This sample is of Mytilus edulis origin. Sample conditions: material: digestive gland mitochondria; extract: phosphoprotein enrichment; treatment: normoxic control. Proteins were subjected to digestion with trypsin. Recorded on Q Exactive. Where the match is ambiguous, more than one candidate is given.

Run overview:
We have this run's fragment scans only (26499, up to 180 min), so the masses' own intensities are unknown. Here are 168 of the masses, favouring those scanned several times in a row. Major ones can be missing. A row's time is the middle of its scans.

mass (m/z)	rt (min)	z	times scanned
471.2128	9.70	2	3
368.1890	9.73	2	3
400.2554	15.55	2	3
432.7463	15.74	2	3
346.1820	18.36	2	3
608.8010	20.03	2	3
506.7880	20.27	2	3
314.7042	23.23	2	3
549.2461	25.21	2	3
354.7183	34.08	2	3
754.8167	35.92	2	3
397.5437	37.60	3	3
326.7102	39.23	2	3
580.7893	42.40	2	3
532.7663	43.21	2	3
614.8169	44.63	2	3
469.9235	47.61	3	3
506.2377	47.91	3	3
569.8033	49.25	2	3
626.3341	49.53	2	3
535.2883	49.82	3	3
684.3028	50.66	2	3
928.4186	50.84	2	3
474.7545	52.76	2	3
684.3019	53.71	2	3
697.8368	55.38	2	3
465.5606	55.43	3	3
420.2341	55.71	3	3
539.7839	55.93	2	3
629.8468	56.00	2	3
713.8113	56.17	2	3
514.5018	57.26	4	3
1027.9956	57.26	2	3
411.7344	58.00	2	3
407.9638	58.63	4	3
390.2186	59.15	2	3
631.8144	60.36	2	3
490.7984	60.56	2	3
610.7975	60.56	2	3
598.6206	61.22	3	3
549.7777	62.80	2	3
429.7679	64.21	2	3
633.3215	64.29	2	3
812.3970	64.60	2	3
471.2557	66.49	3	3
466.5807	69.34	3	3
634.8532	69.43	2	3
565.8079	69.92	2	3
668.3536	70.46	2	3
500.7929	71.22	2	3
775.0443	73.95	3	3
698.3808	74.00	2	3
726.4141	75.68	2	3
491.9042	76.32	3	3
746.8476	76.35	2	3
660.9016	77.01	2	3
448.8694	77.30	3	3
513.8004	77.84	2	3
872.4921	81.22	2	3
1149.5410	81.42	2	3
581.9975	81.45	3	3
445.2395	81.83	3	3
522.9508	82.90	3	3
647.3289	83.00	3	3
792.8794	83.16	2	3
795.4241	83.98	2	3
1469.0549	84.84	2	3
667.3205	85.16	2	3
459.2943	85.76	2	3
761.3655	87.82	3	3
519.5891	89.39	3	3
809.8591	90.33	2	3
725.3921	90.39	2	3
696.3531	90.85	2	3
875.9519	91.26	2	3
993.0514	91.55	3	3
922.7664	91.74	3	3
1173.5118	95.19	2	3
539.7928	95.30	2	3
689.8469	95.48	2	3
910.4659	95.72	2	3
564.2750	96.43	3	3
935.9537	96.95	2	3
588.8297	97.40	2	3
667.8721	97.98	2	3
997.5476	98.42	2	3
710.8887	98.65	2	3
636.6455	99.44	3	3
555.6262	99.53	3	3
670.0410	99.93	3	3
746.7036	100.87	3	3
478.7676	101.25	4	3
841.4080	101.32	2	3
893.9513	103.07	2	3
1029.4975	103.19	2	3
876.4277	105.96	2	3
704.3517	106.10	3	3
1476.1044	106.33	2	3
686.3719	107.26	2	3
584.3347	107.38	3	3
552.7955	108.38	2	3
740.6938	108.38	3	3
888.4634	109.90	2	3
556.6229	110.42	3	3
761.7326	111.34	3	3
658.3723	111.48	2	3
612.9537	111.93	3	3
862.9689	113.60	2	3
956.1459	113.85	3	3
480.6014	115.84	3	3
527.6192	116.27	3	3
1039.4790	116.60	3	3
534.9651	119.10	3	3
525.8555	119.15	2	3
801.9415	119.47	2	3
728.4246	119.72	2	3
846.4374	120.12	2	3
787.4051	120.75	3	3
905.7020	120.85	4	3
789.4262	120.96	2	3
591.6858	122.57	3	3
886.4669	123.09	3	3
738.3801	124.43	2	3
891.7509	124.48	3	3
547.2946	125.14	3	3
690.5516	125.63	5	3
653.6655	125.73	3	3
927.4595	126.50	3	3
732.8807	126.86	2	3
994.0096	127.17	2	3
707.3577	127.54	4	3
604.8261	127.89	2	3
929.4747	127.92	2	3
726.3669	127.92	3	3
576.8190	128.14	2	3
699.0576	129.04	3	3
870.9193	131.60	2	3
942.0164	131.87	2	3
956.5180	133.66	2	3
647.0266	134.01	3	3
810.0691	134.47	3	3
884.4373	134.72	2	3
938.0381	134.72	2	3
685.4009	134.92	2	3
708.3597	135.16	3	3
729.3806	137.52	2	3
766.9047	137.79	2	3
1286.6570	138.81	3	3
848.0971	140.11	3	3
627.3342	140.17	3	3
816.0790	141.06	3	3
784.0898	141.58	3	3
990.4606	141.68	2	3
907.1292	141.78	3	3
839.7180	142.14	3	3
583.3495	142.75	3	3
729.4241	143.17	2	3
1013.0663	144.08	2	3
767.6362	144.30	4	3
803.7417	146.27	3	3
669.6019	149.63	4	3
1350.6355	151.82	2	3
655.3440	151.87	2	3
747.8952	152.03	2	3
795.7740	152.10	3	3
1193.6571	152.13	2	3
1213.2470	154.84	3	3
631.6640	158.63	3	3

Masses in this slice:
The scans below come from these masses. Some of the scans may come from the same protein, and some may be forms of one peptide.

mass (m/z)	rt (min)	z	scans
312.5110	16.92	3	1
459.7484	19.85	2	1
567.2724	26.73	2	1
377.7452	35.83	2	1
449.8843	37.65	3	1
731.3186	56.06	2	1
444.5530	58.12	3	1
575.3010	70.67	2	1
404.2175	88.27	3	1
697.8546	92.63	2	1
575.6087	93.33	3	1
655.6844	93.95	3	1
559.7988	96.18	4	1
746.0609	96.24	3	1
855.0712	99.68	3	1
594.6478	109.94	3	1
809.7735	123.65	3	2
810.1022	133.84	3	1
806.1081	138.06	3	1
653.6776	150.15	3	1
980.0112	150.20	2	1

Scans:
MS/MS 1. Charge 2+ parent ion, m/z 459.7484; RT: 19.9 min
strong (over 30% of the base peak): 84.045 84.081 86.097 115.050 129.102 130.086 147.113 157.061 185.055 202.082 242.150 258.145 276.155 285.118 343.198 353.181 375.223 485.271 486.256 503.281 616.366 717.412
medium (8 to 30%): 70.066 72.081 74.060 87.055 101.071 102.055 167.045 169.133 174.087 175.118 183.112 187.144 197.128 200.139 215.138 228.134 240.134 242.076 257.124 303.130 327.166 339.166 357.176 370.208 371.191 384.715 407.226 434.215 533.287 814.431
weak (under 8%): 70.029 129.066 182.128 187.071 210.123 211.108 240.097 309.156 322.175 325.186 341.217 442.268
Interpreted peaks: y1 (147.11), y2 (276.16), y3 (375.22), y4 (503.28), y5 (616.37), y6 (717.41), b2 (202.08), b3 (303.13), y1-H2O (129.10), y1-NH3 (130.09), y2-H2O (258.15), y4-H2O (485.27), y4-NH3 (486.26), y7-NH3 (814.43), y7-H2O^2 (407.23), b2-NH3 (185.06), b3-H2O (285.12), a2 (174.09), TI-CO internal (187.14), TI-H2O internal (197.13), QV-CO internal (200.14), TI internal (215.14), QV internal (228.13), IQ internal (242.15), TIQ-H2O internal (325.19), QVE-H2O internal (339.17), IQV internal (341.22), TIQ internal (343.20), QVE internal (357.18), TIQV internal (442.27), imm(V) (72.08), imm(T) (74.06), imm(E-H2O) (84.05), imm(K-NH3) (84.08), imm(L/I) (86.10), imm(N) (87.06), imm(Q) (101.07), imm(E) (102.06)
Best match: SNTIQVEK
Match confidence: 0.99

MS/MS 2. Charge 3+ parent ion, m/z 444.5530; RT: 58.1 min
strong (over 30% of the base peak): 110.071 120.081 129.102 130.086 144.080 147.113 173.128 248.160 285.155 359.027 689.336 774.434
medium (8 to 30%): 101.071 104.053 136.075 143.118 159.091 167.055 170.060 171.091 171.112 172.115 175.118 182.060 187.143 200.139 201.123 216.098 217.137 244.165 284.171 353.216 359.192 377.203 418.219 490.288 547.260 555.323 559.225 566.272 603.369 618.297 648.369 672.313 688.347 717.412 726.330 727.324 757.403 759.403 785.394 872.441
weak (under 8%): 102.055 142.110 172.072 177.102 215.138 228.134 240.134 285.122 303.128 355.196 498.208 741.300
Interpreted peaks: y1 (147.11), y9^2 (566.27), b2 (201.12), y1-H2O (129.10), y1-NH3 (130.09), a2 (173.13), imm(E) (102.06), imm(M) (104.05), imm(H) (110.07)
Best match: TVC(+57.02)SHIENMIK
Match confidence: 0.60

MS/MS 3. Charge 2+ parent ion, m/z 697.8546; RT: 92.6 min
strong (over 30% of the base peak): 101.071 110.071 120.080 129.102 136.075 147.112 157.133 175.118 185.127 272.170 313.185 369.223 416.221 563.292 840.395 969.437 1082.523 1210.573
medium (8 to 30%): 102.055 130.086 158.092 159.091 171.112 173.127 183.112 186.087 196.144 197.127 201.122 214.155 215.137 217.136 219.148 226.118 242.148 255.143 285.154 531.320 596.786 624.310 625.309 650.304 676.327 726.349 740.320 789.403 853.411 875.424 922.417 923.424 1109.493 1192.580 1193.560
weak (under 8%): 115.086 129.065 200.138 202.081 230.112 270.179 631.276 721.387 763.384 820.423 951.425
Interpreted peaks: y1 (175.12), y2 (272.17), y4 (416.22), y5 (563.29), y6 (726.35), y7 (840.40), y8 (969.44), y9 (1082.52), y10 (1210.57), b2 (185.13), b3 (313.19), y1-NH3 (158.09), y2-NH3 (255.14), y8-H2O (951.43), y10-H2O (1192.58), y10-NH3 (1193.56), y10-H2O^2 (596.79), a2 (157.13), IQ-CO internal (214.16), IQ internal (242.15), imm(Q) (101.07), imm(E) (102.06), imm(F) (120.08), imm(Y) (136.08)
Best match: AIQIENYFGSPR
Match confidence: 0.99

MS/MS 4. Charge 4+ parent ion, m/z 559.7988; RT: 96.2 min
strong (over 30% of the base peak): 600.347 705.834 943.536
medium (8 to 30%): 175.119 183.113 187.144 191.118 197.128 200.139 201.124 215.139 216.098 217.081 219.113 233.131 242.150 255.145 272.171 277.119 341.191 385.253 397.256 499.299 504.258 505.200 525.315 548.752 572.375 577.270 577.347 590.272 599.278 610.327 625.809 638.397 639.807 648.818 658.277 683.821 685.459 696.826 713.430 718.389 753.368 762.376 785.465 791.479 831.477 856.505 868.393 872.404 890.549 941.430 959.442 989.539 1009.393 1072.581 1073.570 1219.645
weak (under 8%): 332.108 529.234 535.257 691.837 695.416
Interpreted peaks: y1 (175.12), y2 (272.17), y3 (385.25), y4 (499.30), y5 (600.35), y6 (713.43), b4 (529.23), b5 (658.28), b7 (872.40), b8 (959.44), b9^2 (548.75), b10^2 (599.28), b11^2 (648.82), b12^2 (705.83), b13^2 (762.38), y2-NH3 (255.15), y6-H2O (695.42), b8-H2O (941.43), b10-H2O^2 (590.27), b11-H2O^2 (639.81), b12-H2O^2 (696.83), b13-H2O^2 (753.37), TV-H2O internal (183.11), LT-CO internal (187.14), LT-H2O internal (197.13), TV internal (201.12), LT internal (215.14), TN internal (216.10)
Best match: DRQEELTSHTVNLLTNIPR
Match confidence: 0.99

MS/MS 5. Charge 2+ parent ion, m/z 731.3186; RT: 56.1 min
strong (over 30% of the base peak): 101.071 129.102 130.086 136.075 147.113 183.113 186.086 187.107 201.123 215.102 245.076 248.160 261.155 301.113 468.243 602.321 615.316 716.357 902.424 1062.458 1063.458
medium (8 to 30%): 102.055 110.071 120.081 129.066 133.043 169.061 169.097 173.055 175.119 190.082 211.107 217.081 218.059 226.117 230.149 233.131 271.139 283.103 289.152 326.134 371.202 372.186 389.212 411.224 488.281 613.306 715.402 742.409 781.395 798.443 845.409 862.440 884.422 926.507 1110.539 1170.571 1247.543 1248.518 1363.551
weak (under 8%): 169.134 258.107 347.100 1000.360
Interpreted peaks: y1 (147.11), y2 (248.16), y3 (411.22), y4 (468.24), y5 (615.32), y6 (716.36), y7 (845.41), y8 (902.42), y9 (1062.46), y11 (1247.54), b2 (215.10), y1-H2O (129.10), y1-NH3 (130.09), y2-H2O (230.15), y8-H2O (884.42), a2 (187.11), DG internal (173.06), GQ internal (186.09), C(+57.02)G internal (218.06), DGQ internal (301.11), C(+57.02)GE internal (347.10), imm(Q) (101.07), imm(E) (102.06), imm(F) (120.08), imm(C(cam)) (133.04), imm(Y) (136.08), y9+i (1063.46)
Best match: VDGQC(+57.02)GETFGYTK
Match confidence: 0.99

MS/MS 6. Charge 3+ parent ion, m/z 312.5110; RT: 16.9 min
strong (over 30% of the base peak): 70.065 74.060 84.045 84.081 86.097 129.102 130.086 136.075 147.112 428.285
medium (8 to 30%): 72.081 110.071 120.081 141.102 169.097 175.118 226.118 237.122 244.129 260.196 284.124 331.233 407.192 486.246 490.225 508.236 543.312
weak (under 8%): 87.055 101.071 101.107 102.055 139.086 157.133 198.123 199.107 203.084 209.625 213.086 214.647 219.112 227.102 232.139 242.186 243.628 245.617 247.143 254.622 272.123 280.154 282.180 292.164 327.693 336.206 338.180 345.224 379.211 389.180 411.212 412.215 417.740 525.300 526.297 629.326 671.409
Interpreted peaks: y1 (147.11), y1^2 (74.06), y2 (260.20), y3 (331.23), y4 (428.29), y4^2 (214.65), y5 (543.31), y6 (671.41), y6^2 (336.21), y7^2 (417.74), b4 (508.24), b4^2 (254.62), y1-H2O (129.10), y1-NH3 (130.09), y2-H2O (242.19), y5-H2O (525.30), y6-NH3^2 (327.69), b4-H2O (490.23), b4-H2O^2 (245.62), a2 (237.12), PA-CO internal (141.10), PA internal (169.10), DP internal (213.09), KD internal (244.13), PAL internal (282.18), DPA internal (284.12), YK internal (292.16), YKD internal (407.19), KDPA internal (412.22), imm(P) (70.07), imm(K-NH3) (84.08), imm(L/I) (86.10), imm(K) (101.11), imm(Y) (136.08)
Best match: TYKDPALK
Match confidence: 0.99

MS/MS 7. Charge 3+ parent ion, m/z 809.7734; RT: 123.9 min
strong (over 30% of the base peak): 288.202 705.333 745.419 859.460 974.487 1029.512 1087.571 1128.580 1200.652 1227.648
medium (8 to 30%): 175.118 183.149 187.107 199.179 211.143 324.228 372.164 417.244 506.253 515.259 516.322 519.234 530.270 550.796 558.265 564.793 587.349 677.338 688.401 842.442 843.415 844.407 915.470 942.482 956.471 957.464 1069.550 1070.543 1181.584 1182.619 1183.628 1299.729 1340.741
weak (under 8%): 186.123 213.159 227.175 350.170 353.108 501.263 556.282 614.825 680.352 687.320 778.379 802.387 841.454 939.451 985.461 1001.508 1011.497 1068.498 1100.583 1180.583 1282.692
Interpreted peaks: y1 (175.12), y2 (288.20), y3 (417.24), y5 (587.35), y6 (688.40), y7 (745.42), y8 (859.46), y9 (974.49), y10 (1087.57), y11 (1200.65), y12 (1299.73), b2 (187.11), b3 (350.17), b5 (558.27), b6 (705.33), b7 (802.39), b8 (915.47), b9 (1029.51), b9^2 (515.26), b10 (1128.58), b10^2 (564.79), b11 (1227.65), b12 (1340.74), y8-H2O (841.45), y8-NH3 (842.44), y9-H2O (956.47), y9-NH3 (957.46), y11-NH3 (1183.63), y12-NH3 (1282.69), b6-H2O (687.32), b9-H2O (1011.50), b9-H2O^2 (506.25), b10-NH3^2 (556.28), a5 (530.27), a6 (677.34), a10 (1100.58), PI-CO internal (183.15), LL-CO internal (199.18), PI internal (211.14), VL internal (213.16), LL internal (227.18), YAH internal (372.16), YAHF internal (519.23)
Best match: SVYAHFPINVVLLDNGTAVEIR
Match confidence: 0.99

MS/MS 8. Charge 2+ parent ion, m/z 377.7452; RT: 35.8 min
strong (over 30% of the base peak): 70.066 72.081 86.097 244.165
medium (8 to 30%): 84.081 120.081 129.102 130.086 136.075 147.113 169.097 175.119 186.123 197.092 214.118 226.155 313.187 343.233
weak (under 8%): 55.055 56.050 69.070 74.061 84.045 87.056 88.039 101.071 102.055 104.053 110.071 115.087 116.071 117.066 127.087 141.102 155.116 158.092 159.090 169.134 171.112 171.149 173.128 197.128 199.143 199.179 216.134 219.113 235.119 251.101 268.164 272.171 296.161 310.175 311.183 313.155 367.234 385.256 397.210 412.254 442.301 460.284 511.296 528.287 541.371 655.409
Interpreted peaks: y1 (147.11), y2 (244.17), y3 (343.23), y4 (442.30), y5 (541.37), y6 (655.41), b2 (214.12), b3 (313.19), b4 (412.25), y1-H2O (129.10), y1-NH3 (130.09), y2-H2O (226.16), b2-NH3 (197.09), b3-NH3 (296.16), a2 (186.12), VP-CO internal (169.13), VV-CO internal (171.15), VP internal (197.13), VV internal (199.14), imm(P) (70.07), imm(V) (72.08), imm(K-NH3) (84.08), imm(N) (87.06)
Best match: VNVVVPK
Match confidence: 0.99

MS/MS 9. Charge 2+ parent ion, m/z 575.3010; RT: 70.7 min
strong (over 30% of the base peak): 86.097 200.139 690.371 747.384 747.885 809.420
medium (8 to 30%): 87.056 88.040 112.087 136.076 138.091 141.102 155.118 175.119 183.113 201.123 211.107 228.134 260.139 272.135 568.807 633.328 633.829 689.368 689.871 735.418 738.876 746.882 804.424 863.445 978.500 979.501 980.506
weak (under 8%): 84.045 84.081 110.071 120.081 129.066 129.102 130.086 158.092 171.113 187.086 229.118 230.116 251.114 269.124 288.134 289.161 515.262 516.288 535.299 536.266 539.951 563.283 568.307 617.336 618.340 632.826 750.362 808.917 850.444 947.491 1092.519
Interpreted peaks: y1 (175.12), y2 (289.16), y4 (535.30), y6 (735.42), y7 (850.44), y8 (947.49), y1-NH3 (158.09), y2-NH3 (272.14), imm(L/I) (86.10), imm(N) (87.06), imm(D) (88.04), imm(R-NH3) (112.09), imm(F) (120.08)
Best match: TTPDSIFVNR
Match confidence: 0.99

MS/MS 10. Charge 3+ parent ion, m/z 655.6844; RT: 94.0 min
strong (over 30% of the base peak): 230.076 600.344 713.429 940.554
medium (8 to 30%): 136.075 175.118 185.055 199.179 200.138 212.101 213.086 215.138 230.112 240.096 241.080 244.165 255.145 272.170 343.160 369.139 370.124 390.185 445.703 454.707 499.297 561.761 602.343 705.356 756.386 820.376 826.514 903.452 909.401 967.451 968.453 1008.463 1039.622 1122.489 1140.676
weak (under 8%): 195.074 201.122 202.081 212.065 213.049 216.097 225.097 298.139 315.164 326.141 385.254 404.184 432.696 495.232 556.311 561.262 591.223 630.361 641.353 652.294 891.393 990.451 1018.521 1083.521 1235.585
Against scan 4, this peptide measures about 271.13 Da lighter. The peaks in common include scan 4's y1, y2, y3, y4, y5 and y6.
Interpreted peaks: y1 (175.12), y2 (272.17), y3 (385.25), y4 (499.30), y5 (600.34), y6 (713.43), y7 (826.51), y8 (940.55), y9 (1039.62), y10 (1140.68), y2-NH3 (255.15), y11-H2O^2 (630.36), b2-H2O (240.10), b2-NH3 (241.08), b3-H2O (369.14), b3-NH3 (370.12), b7-H2O^2 (404.18), b8-NH3 (909.40), b8-H2O^2 (454.71), b9-NH3 (1008.46), b10-H2O^2 (561.26), b10-NH3^2 (561.76), b11-NH3 (1235.59), a2 (230.11), TV internal (201.12), LT internal (215.14), TN internal (216.10), SH internal (225.10), TVN internal (315.16)
Best match: QEELTSHTVNLLTNIPR
Match confidence: 0.99

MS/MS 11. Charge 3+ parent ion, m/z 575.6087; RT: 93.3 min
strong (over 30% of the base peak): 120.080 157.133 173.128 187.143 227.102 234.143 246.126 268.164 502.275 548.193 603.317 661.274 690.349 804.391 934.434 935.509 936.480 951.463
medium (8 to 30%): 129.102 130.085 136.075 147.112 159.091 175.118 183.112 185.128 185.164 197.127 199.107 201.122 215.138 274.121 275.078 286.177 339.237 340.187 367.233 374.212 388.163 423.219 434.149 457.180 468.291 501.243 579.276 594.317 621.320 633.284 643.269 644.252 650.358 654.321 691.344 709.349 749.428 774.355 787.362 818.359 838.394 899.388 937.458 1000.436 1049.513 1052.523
Interpreted peaks: y1 (175.12), y3 (374.21), y4 (502.28), y5 (603.32), y6 (690.35), y7 (804.39), y8 (951.46), b2 (274.12), b3 (434.15), b4 (548.19), b5 (661.27), b6 (774.36), y7-NH3 (787.36), y8-NH3 (934.43), b5-H2O (643.27), b5-NH3 (644.25), a2 (246.13), a5 (633.28), C(+57.02)N internal (275.08), LC(+57.02)N internal (388.16), LC(+57.02)NL internal (501.24), imm(F) (120.08)
Best match: C(+57.02)LC(+57.02)NLIFNSTQAQR
Match confidence: 0.99

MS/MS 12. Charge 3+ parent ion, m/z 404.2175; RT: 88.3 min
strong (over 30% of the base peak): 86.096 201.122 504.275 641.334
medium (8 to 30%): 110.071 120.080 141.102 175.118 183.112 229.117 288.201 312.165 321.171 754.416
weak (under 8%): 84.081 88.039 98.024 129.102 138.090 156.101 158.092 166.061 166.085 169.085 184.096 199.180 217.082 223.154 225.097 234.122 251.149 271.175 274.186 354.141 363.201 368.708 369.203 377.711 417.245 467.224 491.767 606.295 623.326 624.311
Interpreted peaks: y1 (175.12), y2 (288.20), y3 (417.25), y4 (504.28), y5 (641.33), y5^2 (321.17), y6 (754.42), y6^2 (377.71), y8^2 (491.77), b2 (229.12), y1-NH3 (158.09), y2-NH3 (271.18), y5-H2O (623.33), y5-NH3 (624.31), y5-H2O^2 (312.17), y6-H2O^2 (368.71), y6-NH3^2 (369.20), a1 (88.04), a2 (201.12), SE internal (217.08), IH-CO internal (223.15), HS internal (225.10), IH internal (251.15), HSE internal (354.14), IHSE internal (467.22), imm(L/I) (86.10), imm(H) (110.07)
Best match: DLDIIHSELR
Match confidence: 0.99

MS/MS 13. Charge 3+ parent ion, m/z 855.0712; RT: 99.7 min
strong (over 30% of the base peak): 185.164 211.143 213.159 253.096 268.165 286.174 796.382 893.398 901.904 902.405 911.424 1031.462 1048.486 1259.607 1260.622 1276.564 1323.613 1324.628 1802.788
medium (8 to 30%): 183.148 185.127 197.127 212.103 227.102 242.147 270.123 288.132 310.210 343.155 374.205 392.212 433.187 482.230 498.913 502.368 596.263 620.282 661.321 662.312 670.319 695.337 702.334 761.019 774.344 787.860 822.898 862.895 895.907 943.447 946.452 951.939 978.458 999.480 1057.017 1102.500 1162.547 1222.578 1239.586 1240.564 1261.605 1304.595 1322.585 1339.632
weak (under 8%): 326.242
Interpreted peaks: y4 (482.23), y7 (796.38), y8 (911.42), y9 (1048.49), y11 (1276.56), y12^2 (695.34), y16 (1802.79), y16^2 (901.90), b2 (288.13), y8-H2O (893.40), y9-NH3 (1031.46), y18-NH3^2 (999.48), b2-H2O (270.12), b3-H2O (433.19), PLV internal (310.21), YPL internal (374.21), y16^2+i (902.41)
Best match: WTYPLVPDNSINNHDNSLSYGR isolated at M+1
Match confidence: 0.90

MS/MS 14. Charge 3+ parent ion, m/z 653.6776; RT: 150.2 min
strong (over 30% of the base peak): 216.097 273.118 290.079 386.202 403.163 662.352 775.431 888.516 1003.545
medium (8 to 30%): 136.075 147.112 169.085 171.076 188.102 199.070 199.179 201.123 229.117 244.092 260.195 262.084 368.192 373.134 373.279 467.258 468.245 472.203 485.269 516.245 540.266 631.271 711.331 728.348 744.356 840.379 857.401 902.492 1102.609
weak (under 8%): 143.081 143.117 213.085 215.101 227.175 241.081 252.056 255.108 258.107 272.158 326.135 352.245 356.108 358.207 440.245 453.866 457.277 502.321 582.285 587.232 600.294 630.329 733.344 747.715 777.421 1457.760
Interpreted peaks: y1 (147.11), y2 (260.20), y3 (373.28), y4 (502.32), y5 (662.35), y6 (775.43), y7 (888.52), y8 (1003.55), y9 (1102.61), b2 (216.10), b3 (273.12), b4 (386.20), b5 (485.27), b6 (600.29), b7 (728.35), b8 (857.40), b2-NH3 (199.07), b3-H2O (255.11), b4-H2O (368.19), b5-H2O (467.26), b5-NH3 (468.25), b6-H2O (582.29), b7-NH3 (711.33), a2 (188.10), a4 (358.21), a5 (457.28), LI-CO internal (199.18), EV-CO internal (201.12), VD internal (215.10), LI internal (227.18), EV internal (229.12), DQ internal (244.09), QE internal (258.11), C(+57.02)E-CO internal (262.08), TGL internal (272.16), C(+57.02)E internal (290.08), DQE internal (373.13), IC(+57.02)E internal (403.16), VDQE internal (472.20), LIC(+57.02)E internal (516.25)
Best match: NTGLVDQEVDLIC(+57.02)EILK
Match confidence: 0.99

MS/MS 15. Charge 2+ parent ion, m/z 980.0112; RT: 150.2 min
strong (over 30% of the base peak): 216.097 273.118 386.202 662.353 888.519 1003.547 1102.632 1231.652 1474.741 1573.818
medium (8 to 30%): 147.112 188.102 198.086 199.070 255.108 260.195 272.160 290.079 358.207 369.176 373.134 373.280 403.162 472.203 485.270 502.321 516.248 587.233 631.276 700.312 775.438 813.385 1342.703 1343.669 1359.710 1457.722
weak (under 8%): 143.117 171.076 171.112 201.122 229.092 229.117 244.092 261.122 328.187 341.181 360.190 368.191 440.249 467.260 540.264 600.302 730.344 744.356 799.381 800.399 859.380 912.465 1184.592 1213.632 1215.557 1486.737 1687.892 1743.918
Same neutral mass as scan 14, in a different charge state and at about the same time. Recurring here: that scan's y1, y2, y3, y4, y5, y6, y7 and y8.
Interpreted peaks: y1 (147.11), y2 (260.20), y3 (373.28), y4 (502.32), y5 (662.35), y6 (775.44), y7 (888.52), y8 (1003.55), y10 (1231.65), y11 (1359.71), y12 (1474.74), y13 (1573.82), y15 (1743.92), b2 (216.10), b3 (273.12), b4 (386.20), b5 (485.27), b6 (600.30), b11 (1184.59), y10-H2O (1213.63), y11-NH3 (1342.70), b2-H2O (198.09), b2-NH3 (199.07), b3-H2O (255.11), b4-H2O (368.19), b4-NH3 (369.18), b5-H2O (467.26), a2 (188.10), a4 (358.21), GL-CO internal (143.12), GL internal (171.11), EV-CO internal (201.12), EV internal (229.12), DQ internal (244.09), TGL internal (272.16), C(+57.02)E internal (290.08), LVD internal (328.19), DQE internal (373.13), IC(+57.02)E internal (403.16), VDQE internal (472.20), LIC(+57.02)E internal (516.25)
Best match: NTGLVDQEVDLIC(+57.02)EILK
Match confidence: 0.99

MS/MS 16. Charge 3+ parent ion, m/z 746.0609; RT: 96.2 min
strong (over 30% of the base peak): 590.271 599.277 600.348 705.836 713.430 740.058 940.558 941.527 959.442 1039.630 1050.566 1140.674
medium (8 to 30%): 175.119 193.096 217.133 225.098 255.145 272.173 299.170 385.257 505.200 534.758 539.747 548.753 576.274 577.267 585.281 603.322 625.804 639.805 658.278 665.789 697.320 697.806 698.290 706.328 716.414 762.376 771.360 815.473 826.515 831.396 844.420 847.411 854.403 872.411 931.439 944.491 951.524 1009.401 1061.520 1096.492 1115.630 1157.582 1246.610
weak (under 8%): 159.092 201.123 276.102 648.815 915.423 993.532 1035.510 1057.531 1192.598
The same neutral mass as scan 4, in a different charge state and at about the same time. Shared peaks include scan 4's b11^2, b12^2, b13^2, y1, y2, y3, y5 and y6.
Interpreted peaks: y1 (175.12), y2 (272.17), y3 (385.26), y5 (600.35), y6 (713.43), y7 (826.52), y8 (940.56), y9 (1039.63), y10 (1140.67), b5 (658.28), b6 (771.36), b7 (872.41), b8 (959.44), b9 (1096.49), b9^2 (548.75), b10^2 (599.28), b11^2 (648.82), b12^2 (705.84), b13^2 (762.38), y2-NH3 (255.15), b7-H2O (854.40), b9-H2O^2 (539.75), b10-H2O^2 (590.27), b11-H2O^2 (639.81), b12-NH3^2 (697.32), a7 (844.42), parent-H2O^3 (740.06), TV internal (201.12), SH internal (225.10)
Best match: DRQEELTSHTVNLLTNIPR
Match confidence: 0.99

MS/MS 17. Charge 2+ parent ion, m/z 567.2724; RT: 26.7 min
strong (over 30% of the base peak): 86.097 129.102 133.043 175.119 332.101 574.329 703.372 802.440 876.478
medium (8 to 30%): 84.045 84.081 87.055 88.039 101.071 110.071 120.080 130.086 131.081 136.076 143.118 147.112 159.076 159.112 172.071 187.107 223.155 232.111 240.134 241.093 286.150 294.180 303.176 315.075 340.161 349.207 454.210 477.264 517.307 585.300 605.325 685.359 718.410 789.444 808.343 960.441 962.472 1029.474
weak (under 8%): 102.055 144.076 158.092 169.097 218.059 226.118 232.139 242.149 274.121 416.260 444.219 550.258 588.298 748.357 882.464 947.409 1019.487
Interpreted peaks: y1 (175.12), y2 (303.18), y3 (416.26), y4 (517.31), y5 (574.33), y6 (703.37), y7 (802.44), y8 (962.47), y9 (1019.49), b2 (172.07), b3 (332.10), y1-NH3 (158.09), y2-NH3 (286.15), y6-H2O (685.36), b3-NH3 (315.08), a1 (87.06), a2 (144.08), GC(+57.02) internal (218.06), IQ internal (242.15), imm(E-H2O) (84.05), imm(L/I) (86.10), imm(Q) (101.07), imm(E) (102.06), imm(C(cam)) (133.04)
Best match: NGC(+57.02)VEGTIQR
Match confidence: 0.99
Likely co-fragmented peptide: ASVSAIQQTTK, charge 2, m/z 567.31; its peaks: y1 (147.11), b2 (159.08), y3 (349.21), y4 (477.26), y5 (605.33), y6 (718.41), y7 (789.44), y8 (876.48)

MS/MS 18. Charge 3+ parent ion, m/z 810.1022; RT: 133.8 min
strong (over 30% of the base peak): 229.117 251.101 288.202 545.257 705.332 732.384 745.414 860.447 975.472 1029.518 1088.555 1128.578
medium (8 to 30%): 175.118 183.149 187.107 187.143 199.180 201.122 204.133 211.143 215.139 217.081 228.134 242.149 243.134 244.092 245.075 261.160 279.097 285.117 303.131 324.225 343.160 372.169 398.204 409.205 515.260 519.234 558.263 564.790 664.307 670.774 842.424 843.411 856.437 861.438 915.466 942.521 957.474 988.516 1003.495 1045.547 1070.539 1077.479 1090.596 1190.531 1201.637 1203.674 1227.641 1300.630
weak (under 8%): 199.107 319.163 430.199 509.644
Against scan 7, this peptide measures about 0.99 Da heavier. Shared peaks include that scan's b9, b9^2, b10, b10^2, b11, y1, y2 and y7. Shifted by that mass: that scan's y8 to 860.45, y9 to 975.47, y10 to 1088.56, y11 to 1201.64.
Interpreted peaks: y1 (175.12), y2 (288.20), y7 (745.41), y8 (860.45), y9 (975.47), y10 (1088.56), y11 (1201.64), b2 (187.11), b5 (558.26), b6 (705.33), b8 (915.47), b9 (1029.52), b9^2 (515.26), b10 (1128.58), b10^2 (564.79), b11 (1227.64), y8-H2O (842.42), y8-NH3 (843.41), y10-H2O (1070.54), PI-CO internal (183.15), LD-CO internal (201.12), PI internal (211.14), EI-CO internal (215.14), IN internal (228.13), LD internal (229.12), EI internal (243.13), YAHF internal (519.23)
Best match: SVYAHFPINVVLLDN(+0.98)GTAVEIR
Match confidence: 0.99

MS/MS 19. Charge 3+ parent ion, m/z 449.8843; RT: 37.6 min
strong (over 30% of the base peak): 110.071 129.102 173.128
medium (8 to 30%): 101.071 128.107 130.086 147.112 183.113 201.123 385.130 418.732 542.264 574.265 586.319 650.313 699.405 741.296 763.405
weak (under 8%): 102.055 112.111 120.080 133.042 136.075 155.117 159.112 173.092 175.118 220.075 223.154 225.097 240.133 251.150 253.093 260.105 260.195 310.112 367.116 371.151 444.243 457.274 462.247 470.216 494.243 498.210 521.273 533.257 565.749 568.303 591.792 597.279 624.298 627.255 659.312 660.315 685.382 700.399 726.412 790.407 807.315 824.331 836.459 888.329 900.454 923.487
Interpreted peaks: y1 (147.11), y2 (260.20), y4 (521.27), y5 (650.31), y6 (763.41), y7 (900.45), y8^2 (494.24), y9^2 (574.27), b2 (201.12), y1-H2O (129.10), y1-NH3 (130.09), y4-CH4SO (457.27), y5-CH4SO (586.32), y6-CH4SO (699.41), y7-CH4SO (836.46), y8-CH4SO (923.49), y8-CH4SO^2 (462.25), y9-CH4SO^2 (542.26), y9-NH3^2 (565.75), b2-H2O (183.11), a2 (173.13), HI-CO internal (223.15), SH internal (225.10), HI internal (251.15), VC(+57.02) internal (260.11), C(+57.02)SH-H2O internal (367.12), C(+57.02)SH internal (385.13), C(+57.02)SHI internal (498.21), imm(E) (102.06), imm(H) (110.07), imm(C(cam)) (133.04)
Best match: TVC(+57.02)SHIENM(+15.99)IK
Match confidence: 0.99

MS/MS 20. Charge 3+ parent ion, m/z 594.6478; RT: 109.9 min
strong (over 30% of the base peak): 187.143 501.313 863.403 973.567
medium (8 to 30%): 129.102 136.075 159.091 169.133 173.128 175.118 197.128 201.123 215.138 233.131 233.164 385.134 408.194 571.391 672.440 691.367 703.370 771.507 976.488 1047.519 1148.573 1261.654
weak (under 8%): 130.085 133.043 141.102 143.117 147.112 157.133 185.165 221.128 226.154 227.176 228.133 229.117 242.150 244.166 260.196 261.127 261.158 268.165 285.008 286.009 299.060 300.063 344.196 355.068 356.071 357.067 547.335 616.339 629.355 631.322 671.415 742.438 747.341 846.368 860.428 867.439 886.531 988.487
Interpreted peaks: y1 (147.11), y2 (244.17), y4 (501.31), y5 (616.34), y6 (703.37), y7 (863.40), y8 (976.49), y9 (1047.52), y10 (1148.57), y11 (1261.65), y11^2 (631.32), b2 (261.13), b3 (408.19), y1-H2O (129.10), y1-NH3 (130.09), y2-H2O (226.15), y7-NH3 (846.37), b2-CH4SO (197.13), b3-CH4SO (344.20), b6-CH4SO (671.42), a2 (233.13), imm(C(cam)) (133.04)
Best match: M(+15.99)LFLLTALC(+57.02)SDTRPK
Match confidence: 0.99

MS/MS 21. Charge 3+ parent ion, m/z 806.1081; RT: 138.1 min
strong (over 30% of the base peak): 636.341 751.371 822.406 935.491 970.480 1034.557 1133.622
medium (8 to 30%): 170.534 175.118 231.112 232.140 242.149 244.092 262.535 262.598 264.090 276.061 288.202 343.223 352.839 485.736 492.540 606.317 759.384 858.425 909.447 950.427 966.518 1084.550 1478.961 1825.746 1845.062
Interpreted peaks: y1 (175.12), y5 (636.34), y6 (751.37), y7 (822.41), y8 (935.49), y9 (1034.56), y10 (1133.62), b3 (244.09), b9 (970.48), b11^2 (606.32), LQ internal (242.15)
Best match: GADIKQEDILQAVVIADTFNVR isolated at M+1
Match confidence: 0.90

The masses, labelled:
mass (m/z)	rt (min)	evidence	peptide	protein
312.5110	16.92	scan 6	TYKDPALK	Synembryn-A (A0A8S3TNJ0)
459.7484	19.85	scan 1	SNTIQVEK	Large ribosomal subunit protein uL6 (A0A8S3T6V3)
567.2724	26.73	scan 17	NGC(+57.02)VEGTIQR	Synembryn-A (A0A8S3TNJ0)
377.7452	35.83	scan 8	VNVVVPK	Pyruvate phosphate dikinase AMP/ATP-binding domain-containing protein (A0A8S3UZ44)
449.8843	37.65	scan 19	TVC(+57.02)SHIENM(+15.99)IK	Large ribosomal subunit protein uL6 (A0A8S3T6V3)
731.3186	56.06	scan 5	VDGQC(+57.02)GETFGYTK	Protein quiver (A0A8S3UVL6)
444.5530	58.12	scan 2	TVC(+57.02)SHIENMIK (uncertain)	Large ribosomal subunit protein uL6 (A0A8S3T6V3), if the peptide is right
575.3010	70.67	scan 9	TTPDSIFVNR	Pyruvate phosphate dikinase AMP/ATP-binding domain-containing protein (A0A8S3UZ44)
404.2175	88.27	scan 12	DLDIIHSELR	Obg-like ATPase 1 (A0A8S3UGN8)
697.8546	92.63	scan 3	AIQIENYFGSPR	Pyruvate phosphate dikinase AMP/ATP-binding domain-containing protein (A0A8S3UZ44)
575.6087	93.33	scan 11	C(+57.02)LC(+57.02)NLIFNSTQAQR	Synembryn-A (A0A8S3TNJ0)
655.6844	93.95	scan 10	QEELTSHTVNLLTNIPR	Synembryn-A (A0A8S3TNJ0)
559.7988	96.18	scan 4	DRQEELTSHTVNLLTNIPR	Synembryn-A (A0A8S3TNJ0)
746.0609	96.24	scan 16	DRQEELTSHTVNLLTNIPR	Synembryn-A (A0A8S3TNJ0)
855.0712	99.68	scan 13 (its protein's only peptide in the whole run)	WTYPLVPDNSINNHDNSLSYGR isolated at M+1	Translation initiation factor eIF2B subunit epsilon (A0A8S3UD91) (rests on one peptide)
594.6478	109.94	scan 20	M(+15.99)LFLLTALC(+57.02)SDTRPK	Synembryn-A (A0A8S3TNJ0)
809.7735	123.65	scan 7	SVYAHFPINVVLLDNGTAVEIR	Large ribosomal subunit protein uL6 (A0A8S3T6V3)
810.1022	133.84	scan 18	SVYAHFPINVVLLDN(+0.98)GTAVEIR	Large ribosomal subunit protein uL6 (A0A8S3T6V3)
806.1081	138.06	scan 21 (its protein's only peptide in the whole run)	GADIKQEDILQAVVIADTFNVR isolated at M+1	Translation initiation factor eIF2B subunit epsilon (A0A8S3UD91) (rests on one peptide)
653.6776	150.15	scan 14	NTGLVDQEVDLIC(+57.02)EILK	Synembryn-A (A0A8S3TNJ0)
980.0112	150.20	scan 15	NTGLVDQEVDLIC(+57.02)EILK	Synembryn-A (A0A8S3TNJ0)

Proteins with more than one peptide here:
- Scans 1, 7, 18 and 19: 3 peptides of Large ribosomal subunit protein uL6 (MEDL_39267, A0A8S3T6V3). These scans cover residues 90-97, 110-120 and 132-153 of its 230 residues. Scan 2 may belong here too.
- Scans 3, 8 and 9: 3 peptides of Pyruvate phosphate dikinase AMP/ATP-binding domain-containing protein (MEDL_59298, A0A8S3UZ44). These scans cover residues 459-465, 652-661 and 714-725 of its 1246 residues.
- Scans 4, 6, 10, 11, 14, 15, 16, 17 and 20: 7 peptides of Synembryn-A (MEDL_45768, A0A8S3TNJ0). These scans cover residues 129-142, 147-156, 159-166, 176-190, 216-232 and 273-291 of its 549 residues.
- Scans 13 and 21: 2 peptides of Translation initiation factor eIF2B subunit epsilon (MEDL_52497, A0A8S3UD91). These scans cover residues 9-30 and 290-311 of its 682 residues.